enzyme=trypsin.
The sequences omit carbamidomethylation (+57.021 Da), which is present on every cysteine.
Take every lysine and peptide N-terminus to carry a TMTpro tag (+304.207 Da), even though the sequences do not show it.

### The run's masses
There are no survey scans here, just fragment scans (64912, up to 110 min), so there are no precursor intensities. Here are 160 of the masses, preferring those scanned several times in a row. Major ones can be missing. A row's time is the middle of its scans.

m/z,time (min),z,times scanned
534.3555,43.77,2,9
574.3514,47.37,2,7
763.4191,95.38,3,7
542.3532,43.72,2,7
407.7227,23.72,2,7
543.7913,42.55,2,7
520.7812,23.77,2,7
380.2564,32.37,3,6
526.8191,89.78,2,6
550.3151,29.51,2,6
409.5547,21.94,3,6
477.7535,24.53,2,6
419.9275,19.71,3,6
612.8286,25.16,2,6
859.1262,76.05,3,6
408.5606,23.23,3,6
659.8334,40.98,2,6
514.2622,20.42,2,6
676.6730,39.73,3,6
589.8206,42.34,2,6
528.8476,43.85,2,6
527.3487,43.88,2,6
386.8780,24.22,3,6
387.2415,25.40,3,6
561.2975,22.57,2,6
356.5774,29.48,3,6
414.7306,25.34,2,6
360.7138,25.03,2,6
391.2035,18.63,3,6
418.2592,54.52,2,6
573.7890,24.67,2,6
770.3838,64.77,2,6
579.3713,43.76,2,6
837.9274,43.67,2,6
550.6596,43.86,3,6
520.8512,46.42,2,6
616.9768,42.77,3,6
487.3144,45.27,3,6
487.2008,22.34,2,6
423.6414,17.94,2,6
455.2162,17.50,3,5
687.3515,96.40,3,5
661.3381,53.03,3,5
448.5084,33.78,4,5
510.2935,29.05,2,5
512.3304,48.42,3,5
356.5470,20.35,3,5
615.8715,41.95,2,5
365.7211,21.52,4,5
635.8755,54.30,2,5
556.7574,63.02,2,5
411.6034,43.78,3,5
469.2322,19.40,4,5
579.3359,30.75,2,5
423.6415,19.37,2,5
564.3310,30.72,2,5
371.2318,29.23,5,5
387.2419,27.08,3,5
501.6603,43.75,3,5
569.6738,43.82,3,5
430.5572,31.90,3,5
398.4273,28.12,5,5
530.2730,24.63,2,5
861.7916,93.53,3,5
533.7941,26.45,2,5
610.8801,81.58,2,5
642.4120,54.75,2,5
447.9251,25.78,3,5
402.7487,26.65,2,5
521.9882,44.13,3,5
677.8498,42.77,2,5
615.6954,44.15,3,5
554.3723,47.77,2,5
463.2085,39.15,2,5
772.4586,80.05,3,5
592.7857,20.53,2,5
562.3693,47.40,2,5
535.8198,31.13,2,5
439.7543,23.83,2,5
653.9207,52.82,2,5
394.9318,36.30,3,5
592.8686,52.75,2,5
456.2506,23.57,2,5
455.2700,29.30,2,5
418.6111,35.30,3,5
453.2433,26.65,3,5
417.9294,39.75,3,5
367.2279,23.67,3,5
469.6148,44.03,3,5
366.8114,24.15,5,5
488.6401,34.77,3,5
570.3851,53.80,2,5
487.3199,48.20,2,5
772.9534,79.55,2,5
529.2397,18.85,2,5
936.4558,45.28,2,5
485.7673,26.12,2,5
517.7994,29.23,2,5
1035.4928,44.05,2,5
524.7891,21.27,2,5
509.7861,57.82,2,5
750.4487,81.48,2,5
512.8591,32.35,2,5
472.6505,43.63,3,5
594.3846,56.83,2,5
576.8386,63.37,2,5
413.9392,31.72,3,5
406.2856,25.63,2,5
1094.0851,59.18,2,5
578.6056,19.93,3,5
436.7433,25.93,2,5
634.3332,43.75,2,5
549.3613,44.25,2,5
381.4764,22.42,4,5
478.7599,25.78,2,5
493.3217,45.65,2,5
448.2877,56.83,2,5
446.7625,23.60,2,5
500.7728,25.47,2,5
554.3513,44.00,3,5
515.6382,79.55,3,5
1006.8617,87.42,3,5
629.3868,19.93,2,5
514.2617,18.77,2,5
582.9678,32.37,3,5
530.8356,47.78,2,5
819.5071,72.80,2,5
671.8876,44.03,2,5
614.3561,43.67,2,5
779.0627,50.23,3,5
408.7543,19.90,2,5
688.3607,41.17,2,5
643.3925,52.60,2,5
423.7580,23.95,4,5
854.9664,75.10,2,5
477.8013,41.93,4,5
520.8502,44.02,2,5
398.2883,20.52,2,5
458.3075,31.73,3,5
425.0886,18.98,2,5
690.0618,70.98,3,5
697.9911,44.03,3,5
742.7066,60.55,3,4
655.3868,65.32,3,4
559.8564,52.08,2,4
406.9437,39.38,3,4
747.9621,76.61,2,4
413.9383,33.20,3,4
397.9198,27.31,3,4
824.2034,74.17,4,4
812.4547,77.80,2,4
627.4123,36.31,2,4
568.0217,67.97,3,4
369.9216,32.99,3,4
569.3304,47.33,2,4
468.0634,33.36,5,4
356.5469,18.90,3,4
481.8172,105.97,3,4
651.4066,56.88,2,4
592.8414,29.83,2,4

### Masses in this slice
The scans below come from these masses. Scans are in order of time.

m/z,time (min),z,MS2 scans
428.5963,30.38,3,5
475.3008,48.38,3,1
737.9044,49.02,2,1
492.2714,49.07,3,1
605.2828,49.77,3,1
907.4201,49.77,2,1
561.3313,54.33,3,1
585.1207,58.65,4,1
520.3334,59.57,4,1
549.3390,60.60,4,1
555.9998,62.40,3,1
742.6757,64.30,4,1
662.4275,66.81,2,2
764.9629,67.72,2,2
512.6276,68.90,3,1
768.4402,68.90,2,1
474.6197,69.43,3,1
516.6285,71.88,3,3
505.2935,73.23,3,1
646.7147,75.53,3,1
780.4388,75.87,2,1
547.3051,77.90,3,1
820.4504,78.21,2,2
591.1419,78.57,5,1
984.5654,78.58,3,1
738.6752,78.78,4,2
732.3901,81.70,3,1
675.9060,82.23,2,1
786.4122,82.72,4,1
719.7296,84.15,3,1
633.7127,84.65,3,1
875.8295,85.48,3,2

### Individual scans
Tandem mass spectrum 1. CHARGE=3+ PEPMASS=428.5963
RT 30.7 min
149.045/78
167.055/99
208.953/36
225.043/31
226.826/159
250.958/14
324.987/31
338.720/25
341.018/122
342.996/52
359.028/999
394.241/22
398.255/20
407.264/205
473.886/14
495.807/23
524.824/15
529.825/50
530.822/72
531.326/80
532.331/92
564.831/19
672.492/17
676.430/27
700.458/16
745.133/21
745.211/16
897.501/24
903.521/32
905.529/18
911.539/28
Peak annotations: none made
Sequences that fit: not identified

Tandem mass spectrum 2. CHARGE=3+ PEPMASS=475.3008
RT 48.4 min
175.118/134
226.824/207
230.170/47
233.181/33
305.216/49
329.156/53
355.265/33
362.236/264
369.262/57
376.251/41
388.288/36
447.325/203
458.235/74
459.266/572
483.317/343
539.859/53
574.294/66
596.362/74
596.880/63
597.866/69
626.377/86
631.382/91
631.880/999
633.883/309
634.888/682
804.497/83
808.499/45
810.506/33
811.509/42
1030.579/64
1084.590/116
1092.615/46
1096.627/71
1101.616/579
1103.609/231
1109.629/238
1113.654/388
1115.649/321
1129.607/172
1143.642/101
Peak annotations: y1 +R at 175.118, y4 +LNG at 459.266, y5 +D at 574.294, b1++ +K at 369.262, b3++ +LD at 483.317, b4++ +L at 539.859, b5++ +N at 596.880, y3-NH3 at 329.156, intact tag at 305.216
Sequences that fit:
* KLDLNGR - 0.99

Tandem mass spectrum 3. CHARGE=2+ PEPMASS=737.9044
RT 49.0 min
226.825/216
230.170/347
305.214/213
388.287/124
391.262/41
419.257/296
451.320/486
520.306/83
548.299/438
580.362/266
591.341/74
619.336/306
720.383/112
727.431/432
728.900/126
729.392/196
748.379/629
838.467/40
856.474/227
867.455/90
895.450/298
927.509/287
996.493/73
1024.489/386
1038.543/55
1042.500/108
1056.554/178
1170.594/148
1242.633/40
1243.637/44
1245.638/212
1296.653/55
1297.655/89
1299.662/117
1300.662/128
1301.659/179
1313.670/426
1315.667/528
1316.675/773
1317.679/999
Peak annotations: y1 +K at 451.320, y2 +E at 580.362, y3 +F at 727.431, y4 +E at 856.474, y5 +A at 927.509, y6 +E at 1056.554, b1 +N at 419.257, b2 +E at 548.299, b3 +A at 619.336, b4 +E at 748.379, b5 +F at 895.450, b6 +E at 1024.489, y4-H2O at 838.467, y6-H2O at 1038.543, a1 at 391.262, a2 at 520.306, a3 at 591.341, a4 at 720.383, a5 at 867.455, a6 at 996.493, precursor-H2O++ at 728.900, precursor-NH3++ at 729.392, intact tag at 305.214
Sequences that fit:
* NEAEFEK - 0.99

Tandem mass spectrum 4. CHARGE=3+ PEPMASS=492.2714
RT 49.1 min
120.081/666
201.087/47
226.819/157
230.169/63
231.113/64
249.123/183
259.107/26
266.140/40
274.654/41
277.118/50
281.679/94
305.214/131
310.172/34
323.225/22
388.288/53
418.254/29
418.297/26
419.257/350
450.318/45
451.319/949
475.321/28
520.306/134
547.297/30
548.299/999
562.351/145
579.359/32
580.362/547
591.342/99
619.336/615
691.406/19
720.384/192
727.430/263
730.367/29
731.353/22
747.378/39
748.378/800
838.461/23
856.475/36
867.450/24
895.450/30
The same neutral mass as scan 3, at another charge and at about the same time. The peaks in common include that scan's b2, b3, b4, b5, y1, y2, y3 and y4.
Peak annotations: y1 +K at 451.319, y2 +E at 580.362, y3 +F at 727.430, y4 +E at 856.475, b1 +N at 419.257, b2 +E at 548.299, b3 +A at 619.336, b4 +E at 748.378, b5 +F at 895.450, y2-H2O at 562.351, y2-H2O++ at 281.679, y4-H2O at 838.461, b4-H2O at 730.367, b4-NH3 at 731.353, a2 at 520.306, a3 at 591.342, a4 at 720.384, a5 at 867.450, internal-EA at 201.087, internal-EF-CO at 249.123, internal-EF-H2O at 259.107, internal-EF at 277.118, Imm-F at 120.081, intact tag at 305.214
Sequences that fit:
* NEAEFEK - 0.99

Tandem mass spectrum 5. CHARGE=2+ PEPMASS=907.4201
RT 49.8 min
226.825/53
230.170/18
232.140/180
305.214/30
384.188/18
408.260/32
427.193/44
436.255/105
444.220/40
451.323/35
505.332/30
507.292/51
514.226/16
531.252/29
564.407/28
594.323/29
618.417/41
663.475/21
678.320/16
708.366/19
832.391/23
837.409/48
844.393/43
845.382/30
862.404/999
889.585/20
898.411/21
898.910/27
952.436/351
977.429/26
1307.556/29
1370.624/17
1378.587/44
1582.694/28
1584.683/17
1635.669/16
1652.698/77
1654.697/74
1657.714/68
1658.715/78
Peak annotations: y2 +GR at 232.140, y4 +PD at 444.220, y5 +S at 531.252, y6 +F at 678.320, y8 +PS at 862.404, y9 +D at 977.429, y12 +SNE at 1307.556, y13 +A at 1378.587, b1 +M at 436.255, b2 +A at 507.292, b3 +S at 594.323, b4 +N at 708.366, b5 +E at 837.409, b6 +D at 952.436, b10 at 1370.624, b12 +PD at 1582.694, y4-NH3 at 427.193, y5-NH3 at 514.226, y8-H2O at 844.393, y8-NH3 at 845.382, a1 at 408.260, precursor-H2O++ at 898.411, precursor-NH3++ at 898.910, intact tag at 305.214
Sequences that fit:
* MASNEDPSFSPDGR - 0.99

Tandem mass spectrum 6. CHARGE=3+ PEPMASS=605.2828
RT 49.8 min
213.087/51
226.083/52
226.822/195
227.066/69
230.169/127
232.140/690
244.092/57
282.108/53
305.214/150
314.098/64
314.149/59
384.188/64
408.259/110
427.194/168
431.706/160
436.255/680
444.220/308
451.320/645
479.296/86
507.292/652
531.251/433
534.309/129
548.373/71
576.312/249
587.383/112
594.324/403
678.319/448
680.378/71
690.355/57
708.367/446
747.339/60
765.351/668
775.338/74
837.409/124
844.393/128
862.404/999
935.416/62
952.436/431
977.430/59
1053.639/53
The same neutral mass as scan 5, in a different charge state and at about the same time. Recurring here: scan 5's b5, b6, y2, y4, y5, y6, y8 and y9.
Peak annotations: y2 +GR at 232.140, y4 +PD at 444.220, y5 +S at 531.251, y6 +F at 678.319, y7 +S at 765.351, y8 +P at 862.404, y8++ at 431.706, y9 +D at 977.430, b1 +M at 436.255, b2 +A at 507.292, b3 +S at 594.324, b4 +N at 708.367, b5 +E at 837.409, b6 +D at 952.436, y4-NH3 at 427.194, y7-H2O at 747.339, y8-H2O at 844.393, b3-H2O at 576.312, b4-H2O at 690.355, b6-NH3 at 935.416, a1 at 408.259, a2 at 479.296, internal-DP at 213.087, internal-NE-H2O at 226.083, internal-NE at 244.092, intact tag at 305.214
Sequences that fit:
* MASNEDPSFSPDGR - 0.99

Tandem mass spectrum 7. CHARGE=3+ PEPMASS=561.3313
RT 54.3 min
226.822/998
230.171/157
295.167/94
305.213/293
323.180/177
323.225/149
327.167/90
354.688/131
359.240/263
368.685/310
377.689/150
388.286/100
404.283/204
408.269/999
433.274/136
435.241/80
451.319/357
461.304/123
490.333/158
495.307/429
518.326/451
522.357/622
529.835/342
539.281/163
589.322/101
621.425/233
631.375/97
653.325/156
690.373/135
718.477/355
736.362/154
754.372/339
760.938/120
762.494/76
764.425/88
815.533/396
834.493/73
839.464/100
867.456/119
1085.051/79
Peak annotations: y1 +K at 451.319, y2 +A at 522.357, y3 +V at 621.425, y4 +P at 718.477, y5 +P at 815.533, y5++ at 408.269, b2 +SM[Oxidation] at 539.281, b3 +N at 653.325, b4 +T at 754.372, b5 +L at 867.456, b3-CH4SO at 589.322, b4-CH4SO at 690.373, b4-H2O at 736.362, a5 at 839.464, intact tag at 305.213
Sequences that fit:
* SM[Oxidation]NTLPPVAK - 0.99

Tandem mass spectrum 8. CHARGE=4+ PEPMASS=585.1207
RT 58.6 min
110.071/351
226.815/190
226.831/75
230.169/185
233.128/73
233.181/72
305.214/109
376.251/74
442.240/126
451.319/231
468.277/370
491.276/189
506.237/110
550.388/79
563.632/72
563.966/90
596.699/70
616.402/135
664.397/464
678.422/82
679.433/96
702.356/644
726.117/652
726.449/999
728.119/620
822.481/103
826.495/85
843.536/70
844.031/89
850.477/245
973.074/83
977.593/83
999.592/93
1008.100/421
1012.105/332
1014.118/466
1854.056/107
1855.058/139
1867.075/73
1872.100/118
Peak annotations: y1 +K at 451.319, y2 +V at 550.388, y3 +E at 679.433, y4 +F at 826.495, y8+++ at 616.402, b1 +A at 376.251, b2 +D at 491.276, b8+++ at 596.699, intact tag at 305.214
Sequences that fit:
* ADGKVKFEVK - 0.90

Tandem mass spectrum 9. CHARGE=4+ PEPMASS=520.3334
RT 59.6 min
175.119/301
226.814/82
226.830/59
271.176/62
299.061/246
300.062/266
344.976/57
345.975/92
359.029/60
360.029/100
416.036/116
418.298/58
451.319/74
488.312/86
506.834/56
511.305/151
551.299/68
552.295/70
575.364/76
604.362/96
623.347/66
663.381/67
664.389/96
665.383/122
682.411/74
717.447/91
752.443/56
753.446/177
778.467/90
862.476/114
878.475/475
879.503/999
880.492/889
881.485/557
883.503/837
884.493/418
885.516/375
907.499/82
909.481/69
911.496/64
Peak annotations: y1 +K at 451.319, y3++ +EK at 506.834, y4++ +H at 575.364, b3 +EGI at 604.362, b4 +L at 717.447
Sequences that fit:
* EGILLVHEKK - 0.90

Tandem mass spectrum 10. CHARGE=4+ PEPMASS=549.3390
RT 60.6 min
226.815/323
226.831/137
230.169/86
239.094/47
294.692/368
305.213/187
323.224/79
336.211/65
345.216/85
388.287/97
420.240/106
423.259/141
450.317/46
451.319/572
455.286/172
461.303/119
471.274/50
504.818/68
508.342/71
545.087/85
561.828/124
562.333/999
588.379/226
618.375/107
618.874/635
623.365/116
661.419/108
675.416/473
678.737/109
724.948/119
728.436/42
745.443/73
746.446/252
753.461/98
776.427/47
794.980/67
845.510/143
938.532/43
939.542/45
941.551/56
Peak annotations: y1 +K at 451.319, y2 +H at 588.379, y2++ at 294.692, y3++ +T at 345.216, y4 +G at 746.446, y5 +V at 845.510, y5++ at 423.259, b1 +D at 420.240, b3++ +GK at 455.286, b4++ +V at 504.818, b5++ +D at 562.333, b6++ +L at 618.874, b7++ +I at 675.416, b8++ +V at 724.948, b9++ +G at 753.461, y3-H2O++ at 336.211, y4-H2O at 728.436, b10-H2O++ at 794.980, precursor-NH3++++ at 545.087, intact tag at 305.213
Sequences that fit:
* DGKVDLIVGTHK - 0.65
* DGKVDIIVGTHK - 0.35

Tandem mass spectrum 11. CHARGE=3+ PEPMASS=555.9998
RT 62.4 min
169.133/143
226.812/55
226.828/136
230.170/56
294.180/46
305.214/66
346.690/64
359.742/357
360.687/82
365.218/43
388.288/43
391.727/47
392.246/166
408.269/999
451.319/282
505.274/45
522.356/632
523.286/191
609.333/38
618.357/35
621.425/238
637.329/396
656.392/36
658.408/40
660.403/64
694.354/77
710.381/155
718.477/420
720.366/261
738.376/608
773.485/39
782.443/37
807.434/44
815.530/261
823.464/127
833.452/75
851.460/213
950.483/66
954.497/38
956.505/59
Compared with scan 7, this peptide measures about 15.99 Da lighter. Shared peaks include that scan's y1, y2, y3, y4, y5 and y5++. Moved by the same mass: scan 7's b2 to 523.286, b3 to 637.329, b4 to 738.376, b5 to 851.460.
Peak annotations: y1 +K at 451.319, y2 +A at 522.356, y3 +V at 621.425, y4 +P at 718.477, y4++ at 359.742, y5 +P at 815.530, y5++ at 408.269, b1 +S at 392.246, b2 +M at 523.286, b3 +N at 637.329, b4 +T at 738.376, b5 +L at 851.460, b2-H2O at 505.274, b4-H2O at 720.366, b5-H2O at 833.452, a3 at 609.333, a4 at 710.381, a5 at 823.464, internal-PPV at 294.180, internal-PPVA at 365.218, intact tag at 305.214
Sequences that fit:
* SMNTLPPVAK - 0.99

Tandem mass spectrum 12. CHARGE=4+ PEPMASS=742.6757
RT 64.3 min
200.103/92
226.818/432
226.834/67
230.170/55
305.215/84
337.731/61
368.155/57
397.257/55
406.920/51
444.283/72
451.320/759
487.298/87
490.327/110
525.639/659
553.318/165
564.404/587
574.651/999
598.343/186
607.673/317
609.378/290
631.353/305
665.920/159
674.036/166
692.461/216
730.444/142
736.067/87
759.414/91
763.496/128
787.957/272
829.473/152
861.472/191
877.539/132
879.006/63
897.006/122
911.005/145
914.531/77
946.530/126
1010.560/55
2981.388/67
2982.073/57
Peak annotations: y1 +K at 451.320, y2 +L at 564.404, y3 +Q at 692.461, y4 +A at 763.496, y5 +N at 877.539, b3++ +KIE at 490.327, b5++ +TH at 609.378, b6++ +L at 665.920, b6+++ at 444.283, b7++ +E at 730.444, b7+++ at 487.298, b8++ +D at 787.957, b8+++ at 525.639, b9++ +M[Oxidation] at 861.472, b9+++ at 574.651, b10++ +V at 911.005, b10+++ at 607.673, b11++ +A at 946.530, b11+++ at 631.353, b12++ +Q at 1010.560, b12+++ at 674.036, b15+++ +ANA at 759.414, internal-AQ at 200.103, internal-ETH at 368.155, intact tag at 305.215
Sequences that fit:
* KIETHLEDM[Oxidation]VAQANAQLK - 0.99

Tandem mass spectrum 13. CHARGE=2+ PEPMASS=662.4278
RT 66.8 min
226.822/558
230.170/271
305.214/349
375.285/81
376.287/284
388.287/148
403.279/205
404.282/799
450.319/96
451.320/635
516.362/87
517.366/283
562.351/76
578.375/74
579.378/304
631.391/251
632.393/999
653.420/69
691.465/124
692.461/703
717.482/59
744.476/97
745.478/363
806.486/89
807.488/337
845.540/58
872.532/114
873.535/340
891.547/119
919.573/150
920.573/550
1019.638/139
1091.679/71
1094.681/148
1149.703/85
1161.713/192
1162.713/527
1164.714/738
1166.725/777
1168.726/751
Peak annotations: y1 +K at 451.320, y3 +AG at 579.378, y4 +L at 692.461, y5 +N[Deamidated] at 807.488, y6 +L at 920.573, b1 +V at 404.282, b2 +L at 517.366, b3 +N[Deamidated] at 632.393, b4 +L at 745.478, b6 +AG at 873.535, y3-NH3 at 562.351, a1 at 376.287, a4 at 717.482, a6 at 845.540, precursor-H2O++ at 653.420, intact tag at 305.214
Sequences that fit:
* VLN[Deamidated]LAGK - 0.99

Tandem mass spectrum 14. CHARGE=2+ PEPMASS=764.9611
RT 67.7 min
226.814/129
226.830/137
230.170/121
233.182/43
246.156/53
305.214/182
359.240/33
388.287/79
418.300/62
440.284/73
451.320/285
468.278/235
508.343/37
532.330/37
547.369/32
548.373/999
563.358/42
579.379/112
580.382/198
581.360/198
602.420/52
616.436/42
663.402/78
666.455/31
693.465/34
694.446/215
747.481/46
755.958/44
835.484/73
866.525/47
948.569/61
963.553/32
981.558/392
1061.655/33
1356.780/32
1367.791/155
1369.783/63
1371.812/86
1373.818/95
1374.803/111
Peak annotations: y1 +K at 451.320, y2 +P at 548.373, y3 +D at 663.402, y5 +AT at 835.484, y6 +L at 948.569, y7 +L at 1061.655, b1 +Y at 468.278, b2 +L at 581.360, b3 +L at 694.446, b5 +AT at 866.525, b6 +D at 981.558, b6-H2O at 963.553, a1 at 440.284, a3 at 666.455, precursor-H2O++ at 755.958, intact tag at 305.214
Sequences that fit:
* YLLATDPK - 0.98

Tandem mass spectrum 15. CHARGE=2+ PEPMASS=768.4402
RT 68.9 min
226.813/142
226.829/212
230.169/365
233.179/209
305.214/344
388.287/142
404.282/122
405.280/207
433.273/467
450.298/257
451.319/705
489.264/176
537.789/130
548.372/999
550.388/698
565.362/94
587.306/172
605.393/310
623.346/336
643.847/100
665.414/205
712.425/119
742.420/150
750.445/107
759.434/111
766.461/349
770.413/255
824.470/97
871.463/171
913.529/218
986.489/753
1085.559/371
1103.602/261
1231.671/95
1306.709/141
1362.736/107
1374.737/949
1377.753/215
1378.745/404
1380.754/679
Peak annotations: y1 +K at 451.319, y2 +V at 550.388, y3 +D at 665.414, y4 +T at 766.461, y5 +F at 913.529, y6 +W[Trp->Kynurenin] at 1103.602, b1 +Q at 433.273, b2 +W[Trp->Kynurenin] at 623.346, b3 +F at 770.413, b4 +T at 871.463, b5 +D at 986.489, b6 +V at 1085.559, a1 at 405.280, a3 at 742.420, precursor-H2O++ at 759.434, intact tag at 305.214
Sequences that fit:
* QW[Trp->Kynurenin]FTDVK - 0.90

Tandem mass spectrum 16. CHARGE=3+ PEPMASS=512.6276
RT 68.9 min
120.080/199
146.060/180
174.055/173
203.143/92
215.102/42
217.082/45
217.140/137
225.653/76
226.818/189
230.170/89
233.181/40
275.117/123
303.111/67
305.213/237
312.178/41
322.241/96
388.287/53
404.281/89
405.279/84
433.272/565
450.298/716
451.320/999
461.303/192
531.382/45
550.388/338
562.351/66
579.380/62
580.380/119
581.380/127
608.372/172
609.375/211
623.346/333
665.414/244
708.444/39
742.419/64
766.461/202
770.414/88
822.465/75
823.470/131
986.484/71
Same neutral mass as scan 15, at another charge and at about the same time. Shared peaks include that scan's b1, b2, b3, b5, y1, y2, y3 and y4.
Peak annotations: y1 +K at 451.320, y2 +V at 550.388, y3 +D at 665.414, y4 +T at 766.461, b1 +Q at 433.272, b2 +W[Trp->Kynurenin] at 623.346, b3 +F at 770.414, b5 +TD at 986.484, a1 at 405.279, a3 at 742.419, internal-DV at 215.102, internal-TD at 217.082, Imm-F at 120.080, intact tag at 305.213
Sequences that fit:
* QW[Trp->Kynurenin]FTDVK - 0.90

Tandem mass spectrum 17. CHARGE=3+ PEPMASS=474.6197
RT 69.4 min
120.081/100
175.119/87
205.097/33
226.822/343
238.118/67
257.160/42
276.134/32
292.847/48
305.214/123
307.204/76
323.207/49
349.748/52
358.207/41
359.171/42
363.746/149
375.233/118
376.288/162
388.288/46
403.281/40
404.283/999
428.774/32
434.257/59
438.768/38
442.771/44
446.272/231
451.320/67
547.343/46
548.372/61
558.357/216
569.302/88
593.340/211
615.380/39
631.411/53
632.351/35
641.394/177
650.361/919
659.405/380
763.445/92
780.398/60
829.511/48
Peak annotations: y1 +R at 175.119, y3 +TV at 375.233, y4 +A at 446.272, y5 +F at 593.340, y6 +G at 650.361, y7 +I at 763.445, b1 +V at 404.283, b3 +PG at 558.357, b4 +T at 659.405, b6 +IG at 829.511, y2-NH3 at 257.160, y3-NH3 at 358.207, y6-H2O at 632.351, b4-H2O at 641.394, a1 at 376.288, a4 at 631.411, internal-GF at 205.097, internal-GFA at 276.134, Imm-F at 120.081, intact tag at 305.214
Sequences that fit:
* VPGTIGFATVR - 0.99

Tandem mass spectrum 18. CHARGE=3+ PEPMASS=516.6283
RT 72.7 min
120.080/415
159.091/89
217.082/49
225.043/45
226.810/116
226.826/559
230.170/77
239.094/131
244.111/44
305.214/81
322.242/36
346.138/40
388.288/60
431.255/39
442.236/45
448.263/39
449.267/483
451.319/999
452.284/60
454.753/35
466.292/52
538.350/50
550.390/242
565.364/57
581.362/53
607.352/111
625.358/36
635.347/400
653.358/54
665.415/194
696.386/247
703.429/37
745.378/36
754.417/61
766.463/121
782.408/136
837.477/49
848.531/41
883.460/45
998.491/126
Peak annotations: none made
Sequences that fit: not identified

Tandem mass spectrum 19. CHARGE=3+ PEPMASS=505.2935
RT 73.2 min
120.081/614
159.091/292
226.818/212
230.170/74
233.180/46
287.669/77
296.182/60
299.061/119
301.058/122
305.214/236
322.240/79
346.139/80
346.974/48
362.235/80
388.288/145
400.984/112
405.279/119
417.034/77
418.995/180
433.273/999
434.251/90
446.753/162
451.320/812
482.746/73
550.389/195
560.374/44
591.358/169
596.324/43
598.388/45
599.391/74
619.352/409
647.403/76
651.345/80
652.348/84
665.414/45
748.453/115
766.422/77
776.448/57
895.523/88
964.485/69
Compared with scan 16, this peptide measures about 22.00 Da lighter. Shared peaks include scan 16's b1, y1, y2 and y3. Shifted by that mass: that scan's b5 to 964.485.
Peak annotations: y1 +K at 451.320, y2 +V at 550.389, y3 +D at 665.414, y4 +T[Dehydrated] at 748.453, y5 +F at 895.523, b1 +Q at 433.273, b2 +W at 619.352, b3 +F at 766.422, b5 +T[Dehydrated]D at 964.485, y3-H2O at 647.403, a1 at 405.279, a2 at 591.358, internal-FT[Dehydrated]D at 346.139, Imm-F at 120.081, Imm-W at 159.091, intact tag at 305.214
Sequences that fit:
* QWFT[Dehydrated]DVK - 0.65
* QWFTD[Dehydrated]VK - 0.25

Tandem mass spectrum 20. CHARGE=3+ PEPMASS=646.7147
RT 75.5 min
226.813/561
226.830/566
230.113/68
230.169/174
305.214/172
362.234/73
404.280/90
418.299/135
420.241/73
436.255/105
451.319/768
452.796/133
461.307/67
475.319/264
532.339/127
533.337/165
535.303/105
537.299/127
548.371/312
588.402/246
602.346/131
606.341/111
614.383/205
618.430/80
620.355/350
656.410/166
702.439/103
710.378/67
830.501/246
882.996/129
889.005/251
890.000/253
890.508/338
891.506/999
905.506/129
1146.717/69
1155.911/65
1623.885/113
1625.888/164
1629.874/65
Peak annotations: y1 +K at 451.319, y2 +P at 548.371, y5++ +SLR at 452.796, y7 +LE at 1146.717, b2 +TQ[Deamidated] at 535.303, b3 +A at 606.341, b5 +WL at 905.506, intact tag at 305.214
Sequences that fit:
* TQ[Deamidated]AWLESLRPK - 0.98

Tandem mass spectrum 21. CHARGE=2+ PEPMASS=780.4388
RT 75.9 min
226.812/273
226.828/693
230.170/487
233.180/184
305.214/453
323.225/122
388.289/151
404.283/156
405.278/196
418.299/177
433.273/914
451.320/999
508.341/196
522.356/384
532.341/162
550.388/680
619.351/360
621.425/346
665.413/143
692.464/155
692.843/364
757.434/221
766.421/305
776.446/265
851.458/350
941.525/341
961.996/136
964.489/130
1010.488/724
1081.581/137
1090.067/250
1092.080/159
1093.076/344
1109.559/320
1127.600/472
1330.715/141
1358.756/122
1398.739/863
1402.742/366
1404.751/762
Compared with scan 15, this peptide measures about 24.00 Da heavier. The peaks in common include scan 15's b1, y1, y2 and y3. Shifted by that mass: that scan's b5 to 1010.488, b6 to 1109.559, y6 to 1127.600.
Peak annotations: y1 +K at 451.320, y2 +V at 550.388, y3 +D at 665.413, y5 +FT[Formyl] at 941.525, y6 +W at 1127.600, b1 +Q at 433.273, b2 +W at 619.351, b3 +F at 766.421, b5 +T[Formyl]D at 1010.488, b6 +V at 1109.559, y4-H2O at 776.446, a1 at 405.278, intact tag at 305.214
Sequences that fit:
* QWFT[Formyl]DVK - 0.90

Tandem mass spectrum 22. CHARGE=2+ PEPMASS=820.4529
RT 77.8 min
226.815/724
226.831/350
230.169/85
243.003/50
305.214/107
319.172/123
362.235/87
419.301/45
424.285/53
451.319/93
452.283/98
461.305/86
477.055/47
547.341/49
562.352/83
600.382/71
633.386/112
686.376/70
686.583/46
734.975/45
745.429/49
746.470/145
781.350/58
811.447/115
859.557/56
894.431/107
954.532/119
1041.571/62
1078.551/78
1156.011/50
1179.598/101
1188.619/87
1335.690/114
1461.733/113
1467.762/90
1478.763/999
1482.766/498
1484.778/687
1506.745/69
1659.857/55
Peak annotations: y3 +SGR at 319.172, y7 at 781.350, y8 +I at 894.431, y10 +AI at 1078.551, y11 +T at 1179.598, b1 +G at 362.235, b2 +V at 461.305, b3 +T at 562.352, b4 +A at 633.386, b5 +I at 746.470, b6 +I at 859.557, precursor-H2O++ at 811.447, intact tag at 305.214
Sequences that fit:
* GVTAIITMTESGR - 0.99

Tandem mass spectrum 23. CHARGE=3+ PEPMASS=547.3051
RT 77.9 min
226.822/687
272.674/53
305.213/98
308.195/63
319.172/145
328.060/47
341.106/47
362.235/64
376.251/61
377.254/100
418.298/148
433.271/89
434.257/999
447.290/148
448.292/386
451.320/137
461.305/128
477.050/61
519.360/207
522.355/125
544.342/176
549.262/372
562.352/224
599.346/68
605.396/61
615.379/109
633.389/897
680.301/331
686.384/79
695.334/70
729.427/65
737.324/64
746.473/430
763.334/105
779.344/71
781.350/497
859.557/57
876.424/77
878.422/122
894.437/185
The same neutral mass as scan 22, in a different charge state and at about the same time. Shared peaks include that scan's b2, b3, b4, b5, b6, y3, y7 and y8.
Peak annotations: y3 +SGR at 319.172, y5 +TE at 549.262, y6 +M at 680.301, y7 +T at 781.350, y8 +I at 894.437, b1 +G at 362.235, b2 +V at 461.305, b3 +T at 562.352, b4 +A at 633.389, b5 +I at 746.473, b6 +I at 859.557, y7-H2O at 763.334, y8-H2O at 876.424, b3-H2O at 544.342, b4-H2O at 615.379, a4 at 605.396, intact tag at 305.213
Sequences that fit:
* GVTAIITMTESGR - 0.99

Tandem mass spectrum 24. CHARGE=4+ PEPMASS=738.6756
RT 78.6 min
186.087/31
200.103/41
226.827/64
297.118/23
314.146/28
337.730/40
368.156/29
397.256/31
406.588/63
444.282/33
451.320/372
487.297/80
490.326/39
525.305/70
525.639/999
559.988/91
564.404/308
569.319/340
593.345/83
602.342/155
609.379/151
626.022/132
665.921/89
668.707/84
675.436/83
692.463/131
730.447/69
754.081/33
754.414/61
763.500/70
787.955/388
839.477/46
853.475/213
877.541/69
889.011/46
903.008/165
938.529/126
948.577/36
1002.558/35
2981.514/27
Compared with scan 12, this peptide measures about 16.00 Da lighter. Shared peaks include that scan's b7+++, b8++, b8+++, y1, y2, y3, y4 and y5. Shifted by that mass, divided by the ion's charge: that scan's b9++ to 853.475, b9+++ to 569.319, b10++ to 903.008, b10+++ to 602.342, b11++ to 938.529.
Peak annotations: y1 +K at 451.320, y2 +L at 564.404, y3 +Q at 692.463, y4 +A at 763.500, y5 +N at 877.541, y6 +A at 948.577, b3++ +KIE at 490.326, b5++ +TH at 609.379, b5+++ at 406.588, b6++ +L at 665.921, b6+++ at 444.282, b7++ +E at 730.447, b7+++ at 487.297, b8++ +D at 787.955, b8+++ at 525.639, b9++ +M at 853.475, b9+++ at 569.319, b10++ +V at 903.008, b10+++ at 602.342, b11++ +A at 938.529, b11+++ at 626.022, b12++ +Q at 1002.558, b12+++ at 668.707, b15+++ +ANA at 754.081, y3-NH3 at 675.436, internal-AN at 186.087, internal-AQ at 200.103, internal-QAN at 314.146, internal-ETH at 368.156, b15+++ 13C at 754.414
Sequences that fit:
* KIETHLEDMVAQANAQLK - 0.99

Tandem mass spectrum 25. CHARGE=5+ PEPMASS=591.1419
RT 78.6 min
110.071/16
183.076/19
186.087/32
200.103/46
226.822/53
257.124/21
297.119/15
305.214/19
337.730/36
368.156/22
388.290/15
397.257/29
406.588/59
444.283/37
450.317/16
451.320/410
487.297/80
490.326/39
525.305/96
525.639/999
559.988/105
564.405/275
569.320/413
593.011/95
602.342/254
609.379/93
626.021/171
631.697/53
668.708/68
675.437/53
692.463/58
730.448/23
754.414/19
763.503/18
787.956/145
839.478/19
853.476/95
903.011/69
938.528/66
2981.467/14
Same neutral mass as scan 24, in a different charge state and at about the same time. Shared peaks include scan 24's b10+++, b11++, b11+++, b12+++, y1, y2, y3 and y4.
Peak annotations: y1 +K at 451.320, y2 +L at 564.405, y3 +Q at 692.463, y4 +A at 763.503, b3++ +KIE at 490.326, b5++ +TH at 609.379, b5+++ at 406.588, b6+++ +L at 444.283, b7++ +E at 730.448, b7+++ at 487.297, b8++ +D at 787.956, b8+++ at 525.639, b9++ +M at 853.476, b9+++ at 569.320, b10++ +V at 903.011, b10+++ at 602.342, b11++ +A at 938.528, b11+++ at 626.021, b12+++ +Q at 668.708, y3-NH3 at 675.437, internal-AN at 186.087, internal-AQ at 200.103, internal-ANA at 257.124, internal-ETH at 368.156, Imm-H at 110.071, intact tag at 305.214
Sequences that fit:
* KIETHLEDMVAQANAQLK - 0.99

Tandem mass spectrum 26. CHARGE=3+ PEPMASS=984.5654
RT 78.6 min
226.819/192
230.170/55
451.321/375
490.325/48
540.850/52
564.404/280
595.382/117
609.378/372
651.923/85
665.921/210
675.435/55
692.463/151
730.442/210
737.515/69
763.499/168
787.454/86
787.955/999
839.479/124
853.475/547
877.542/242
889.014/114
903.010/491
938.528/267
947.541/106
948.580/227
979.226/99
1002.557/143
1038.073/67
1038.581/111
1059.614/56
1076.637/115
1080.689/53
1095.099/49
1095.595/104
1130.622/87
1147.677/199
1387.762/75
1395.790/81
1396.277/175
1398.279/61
The same neutral mass as scan 24, at another charge and at about the same time. Recurring here: scan 24's b11++, b12++, y1, y2, y3, y4, y5 and y6.
Peak annotations: y1 +K at 451.321, y2 +L at 564.404, y3 +Q at 692.463, y4 +A at 763.499, y5 +N at 877.542, y6 +A at 948.580, y7 +Q at 1076.637, y8 +A at 1147.677, b1 +K at 737.515, b3++ +IE at 490.325, b4 +T at 1080.689, b4++ at 540.850, b5++ +H at 609.378, b6++ +L at 665.921, b7++ +E at 730.442, b8++ +D at 787.955, b9++ +M at 853.475, b10++ +V at 903.010, b11++ +A at 938.528, b12++ +Q at 1002.557, b13++ +A at 1038.073, b14++ +N at 1095.099, b15++ +A at 1130.622, y3-NH3 at 675.435, y7-NH3 at 1059.614, b13++ 13C at 1038.581, b14++ 13C at 1095.595
Sequences that fit:
* KIETHLEDMVAQANAQLK - 0.99

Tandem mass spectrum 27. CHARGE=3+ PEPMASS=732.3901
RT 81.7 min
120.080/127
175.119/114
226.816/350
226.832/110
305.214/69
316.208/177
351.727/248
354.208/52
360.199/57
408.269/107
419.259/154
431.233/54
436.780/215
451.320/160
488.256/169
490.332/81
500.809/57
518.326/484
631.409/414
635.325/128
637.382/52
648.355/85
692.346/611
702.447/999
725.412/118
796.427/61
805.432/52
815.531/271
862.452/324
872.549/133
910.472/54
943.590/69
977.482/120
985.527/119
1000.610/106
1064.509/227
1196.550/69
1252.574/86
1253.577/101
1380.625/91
Peak annotations: y1 +R at 175.119, y3 +NA at 360.199, y4 +A at 431.233, y5 +G at 488.256, y6 +F at 635.325, y7 +G at 692.346, y8 +I at 805.432, y9 +G at 862.452, y10 +D at 977.482, y11 +S at 1064.509, y13 +GM at 1252.574, y15 +GA at 1380.625, b1 +N at 419.259, b2 +V at 518.326, b3 +I at 631.409, b4 +A at 702.447, b5 +I at 815.531, b6 +G at 872.549, b7 +A at 943.590, b8 +G at 1000.610, a2 at 490.332, Imm-F at 120.080, intact tag at 305.214, y13 13C at 1253.577
Sequences that fit:
* NVIAIGAGMSDGIGFGANAR - 0.99

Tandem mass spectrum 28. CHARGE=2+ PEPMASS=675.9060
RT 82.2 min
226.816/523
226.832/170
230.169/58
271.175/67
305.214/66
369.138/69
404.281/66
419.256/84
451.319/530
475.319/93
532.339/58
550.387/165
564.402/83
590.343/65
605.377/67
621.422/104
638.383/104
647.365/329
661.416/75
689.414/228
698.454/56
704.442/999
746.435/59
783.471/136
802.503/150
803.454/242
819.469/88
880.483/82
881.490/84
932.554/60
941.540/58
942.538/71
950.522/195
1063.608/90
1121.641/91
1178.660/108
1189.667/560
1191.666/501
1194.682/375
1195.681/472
Peak annotations: y5 at 605.377, y6 +V at 704.442, y7 +D at 819.469, y8 +I at 932.554, b1 +N at 419.256, b2 +I at 532.339, b3 +D at 647.365, b4 +V at 746.435, b5 +G at 803.454, b6 +F at 950.522, b7 +L at 1063.608, y2-NH3 at 271.175, intact tag at 305.214
Sequences that fit:
* NIDVGFLIR - 0.99

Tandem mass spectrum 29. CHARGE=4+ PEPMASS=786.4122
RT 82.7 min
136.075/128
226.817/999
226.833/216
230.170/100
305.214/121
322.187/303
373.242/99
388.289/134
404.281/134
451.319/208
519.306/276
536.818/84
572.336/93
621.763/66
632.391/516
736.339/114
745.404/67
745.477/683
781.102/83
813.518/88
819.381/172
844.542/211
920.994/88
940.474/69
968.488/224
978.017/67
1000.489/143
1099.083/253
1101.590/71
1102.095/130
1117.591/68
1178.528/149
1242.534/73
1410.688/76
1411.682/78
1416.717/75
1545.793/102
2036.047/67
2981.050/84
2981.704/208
Peak annotations: y2 +FR at 322.187, y6 at 736.339, y10 at 1242.534, y10++ at 621.763, y16++ at 1000.489, b1 +V at 404.281, b2 +D at 519.306, b3 +I at 632.391, b4 +L at 745.477, b5 +V at 844.542, y7-CH4SO at 819.381, y10-CH4SO at 1178.528, y16-CH4SO++ at 968.488, intact tag at 305.214
Sequences that fit:
* VDILVNNAGGGGPKPFDM[Oxidation]PMADFR - 0.90

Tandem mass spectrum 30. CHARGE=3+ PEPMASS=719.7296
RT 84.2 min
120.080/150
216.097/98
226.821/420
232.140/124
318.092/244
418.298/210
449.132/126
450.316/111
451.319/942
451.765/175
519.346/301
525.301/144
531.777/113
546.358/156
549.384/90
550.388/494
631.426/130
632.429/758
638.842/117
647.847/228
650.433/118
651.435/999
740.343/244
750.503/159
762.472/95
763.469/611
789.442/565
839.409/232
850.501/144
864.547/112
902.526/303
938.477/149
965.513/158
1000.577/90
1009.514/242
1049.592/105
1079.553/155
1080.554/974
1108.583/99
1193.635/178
Peak annotations: y2 +GR at 232.140, y7 at 740.343, y8 +V at 839.409, y9 +V at 938.477, y10 +A at 1009.514, y11 +V at 1108.583, b3 +VAA at 546.358, b6 +AGD at 789.442, b7 +L at 902.526, b8 +F at 1049.592, Imm-F at 120.080
Sequences that fit:
* VAAAGDLFVAVVGHQADGR - 0.99
Likely co-fragmented peptide: LTLMSDDLTNVTVK/3 at m/z 720.08, with y1 at 451.319, b2 at 519.346, y2 at 550.388, b3 at 632.429, y3 at 651.435, y4 at 750.503, b4 at 763.469, b5 at 850.501, y5 at 864.547, b7 at 1080.554, b8 at 1193.635

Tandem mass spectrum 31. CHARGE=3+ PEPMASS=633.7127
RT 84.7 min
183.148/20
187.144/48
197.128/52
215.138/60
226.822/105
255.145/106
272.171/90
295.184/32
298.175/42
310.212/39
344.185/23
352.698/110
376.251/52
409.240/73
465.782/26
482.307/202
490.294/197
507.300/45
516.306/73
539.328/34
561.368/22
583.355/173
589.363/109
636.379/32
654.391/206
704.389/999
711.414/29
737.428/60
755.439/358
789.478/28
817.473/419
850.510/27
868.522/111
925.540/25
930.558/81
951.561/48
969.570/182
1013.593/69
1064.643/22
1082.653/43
Peak annotations: y2 +PR at 272.171, y4 +PI at 482.307, y5 +T at 583.355, y6 +A at 654.391, y7 +T at 755.439, y8 +L at 868.522, y9 +T at 969.570, y10 +L at 1082.653, b1 +A at 376.251, b2 +N at 490.294, b3 +V at 589.363, b4 +D at 704.389, b5 +I at 817.473, b6 +L at 930.558, y2-NH3 at 255.145, y6-H2O at 636.379, y7-H2O at 737.428, y8-H2O at 850.510, y9-H2O at 951.561, y10-H2O at 1064.643, b7-H2O at 1013.593, a3 at 561.368, a5 at 789.478, internal-LT-CO at 187.144, internal-LT-H2O at 197.128, internal-LT at 215.138
Sequences that fit:
* ANVDILTLTATPIPR - 0.99

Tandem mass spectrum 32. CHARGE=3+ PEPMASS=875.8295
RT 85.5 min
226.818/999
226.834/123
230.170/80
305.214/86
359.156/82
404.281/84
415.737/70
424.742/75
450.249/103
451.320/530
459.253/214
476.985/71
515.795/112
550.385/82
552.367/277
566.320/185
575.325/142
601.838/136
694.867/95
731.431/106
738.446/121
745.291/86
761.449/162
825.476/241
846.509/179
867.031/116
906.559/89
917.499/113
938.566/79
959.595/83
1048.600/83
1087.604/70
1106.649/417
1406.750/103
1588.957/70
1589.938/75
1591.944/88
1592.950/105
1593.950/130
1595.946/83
Peak annotations: y1 +K at 451.320, y2 +T at 552.367, y3 +W at 738.446, y4 +S at 825.476, y5 +L at 938.566, y7 +PA at 1106.649, b1 +V at 404.281, b5 at 761.449, b8 +SSL at 1048.600, b12 at 1406.750, b7-H2O at 917.499, internal-TAAD at 359.156, intact tag at 305.214
Sequences that fit:
* VTAGQSSLTAADIPALSWTK - 0.99

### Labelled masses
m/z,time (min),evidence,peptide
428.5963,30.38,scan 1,unknown
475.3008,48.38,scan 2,KLDLNGR
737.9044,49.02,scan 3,NEAEFEK
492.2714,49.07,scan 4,NEAEFEK
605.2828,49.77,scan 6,MASNEDPSFSPDGR
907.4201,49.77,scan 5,MASNEDPSFSPDGR
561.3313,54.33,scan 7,SM[Oxidation]NTLPPVAK
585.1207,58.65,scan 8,ADGKVKFEVK
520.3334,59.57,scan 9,EGILLVHEKK
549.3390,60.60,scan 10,DGKVDLIVGTHK (I or L uncertain)
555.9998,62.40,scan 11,SMNTLPPVAK
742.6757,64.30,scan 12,KIETHLEDM[Oxidation]VAQANAQLK
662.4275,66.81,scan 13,VLN[Deamidated]LAGK
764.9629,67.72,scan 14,YLLATDPK
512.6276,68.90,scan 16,QW[Trp->Kynurenin]FTDVK
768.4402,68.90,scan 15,QW[Trp->Kynurenin]FTDVK
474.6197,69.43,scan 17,VPGTIGFATVR
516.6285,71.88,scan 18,unknown
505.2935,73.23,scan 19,QWFT[Dehydrated]DVK (site uncertain)
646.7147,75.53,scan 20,TQ[Deamidated]AWLESLRPK
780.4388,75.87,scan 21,QWFT[Formyl]DVK
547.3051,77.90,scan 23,GVTAIITMTESGR
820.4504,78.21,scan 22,GVTAIITMTESGR
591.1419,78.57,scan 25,KIETHLEDMVAQANAQLK
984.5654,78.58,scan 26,KIETHLEDMVAQANAQLK
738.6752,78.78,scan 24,KIETHLEDMVAQANAQLK
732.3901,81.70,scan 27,NVIAIGAGMSDGIGFGANAR
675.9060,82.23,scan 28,NIDVGFLIR
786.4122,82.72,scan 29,VDILVNNAGGGGPKPFDM[Oxidation]PMADFR
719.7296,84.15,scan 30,VAAAGDLFVAVVGHQADGR
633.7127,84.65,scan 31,ANVDILTLTATPIPR
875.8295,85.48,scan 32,VTAGQSSLTAADIPALSWTK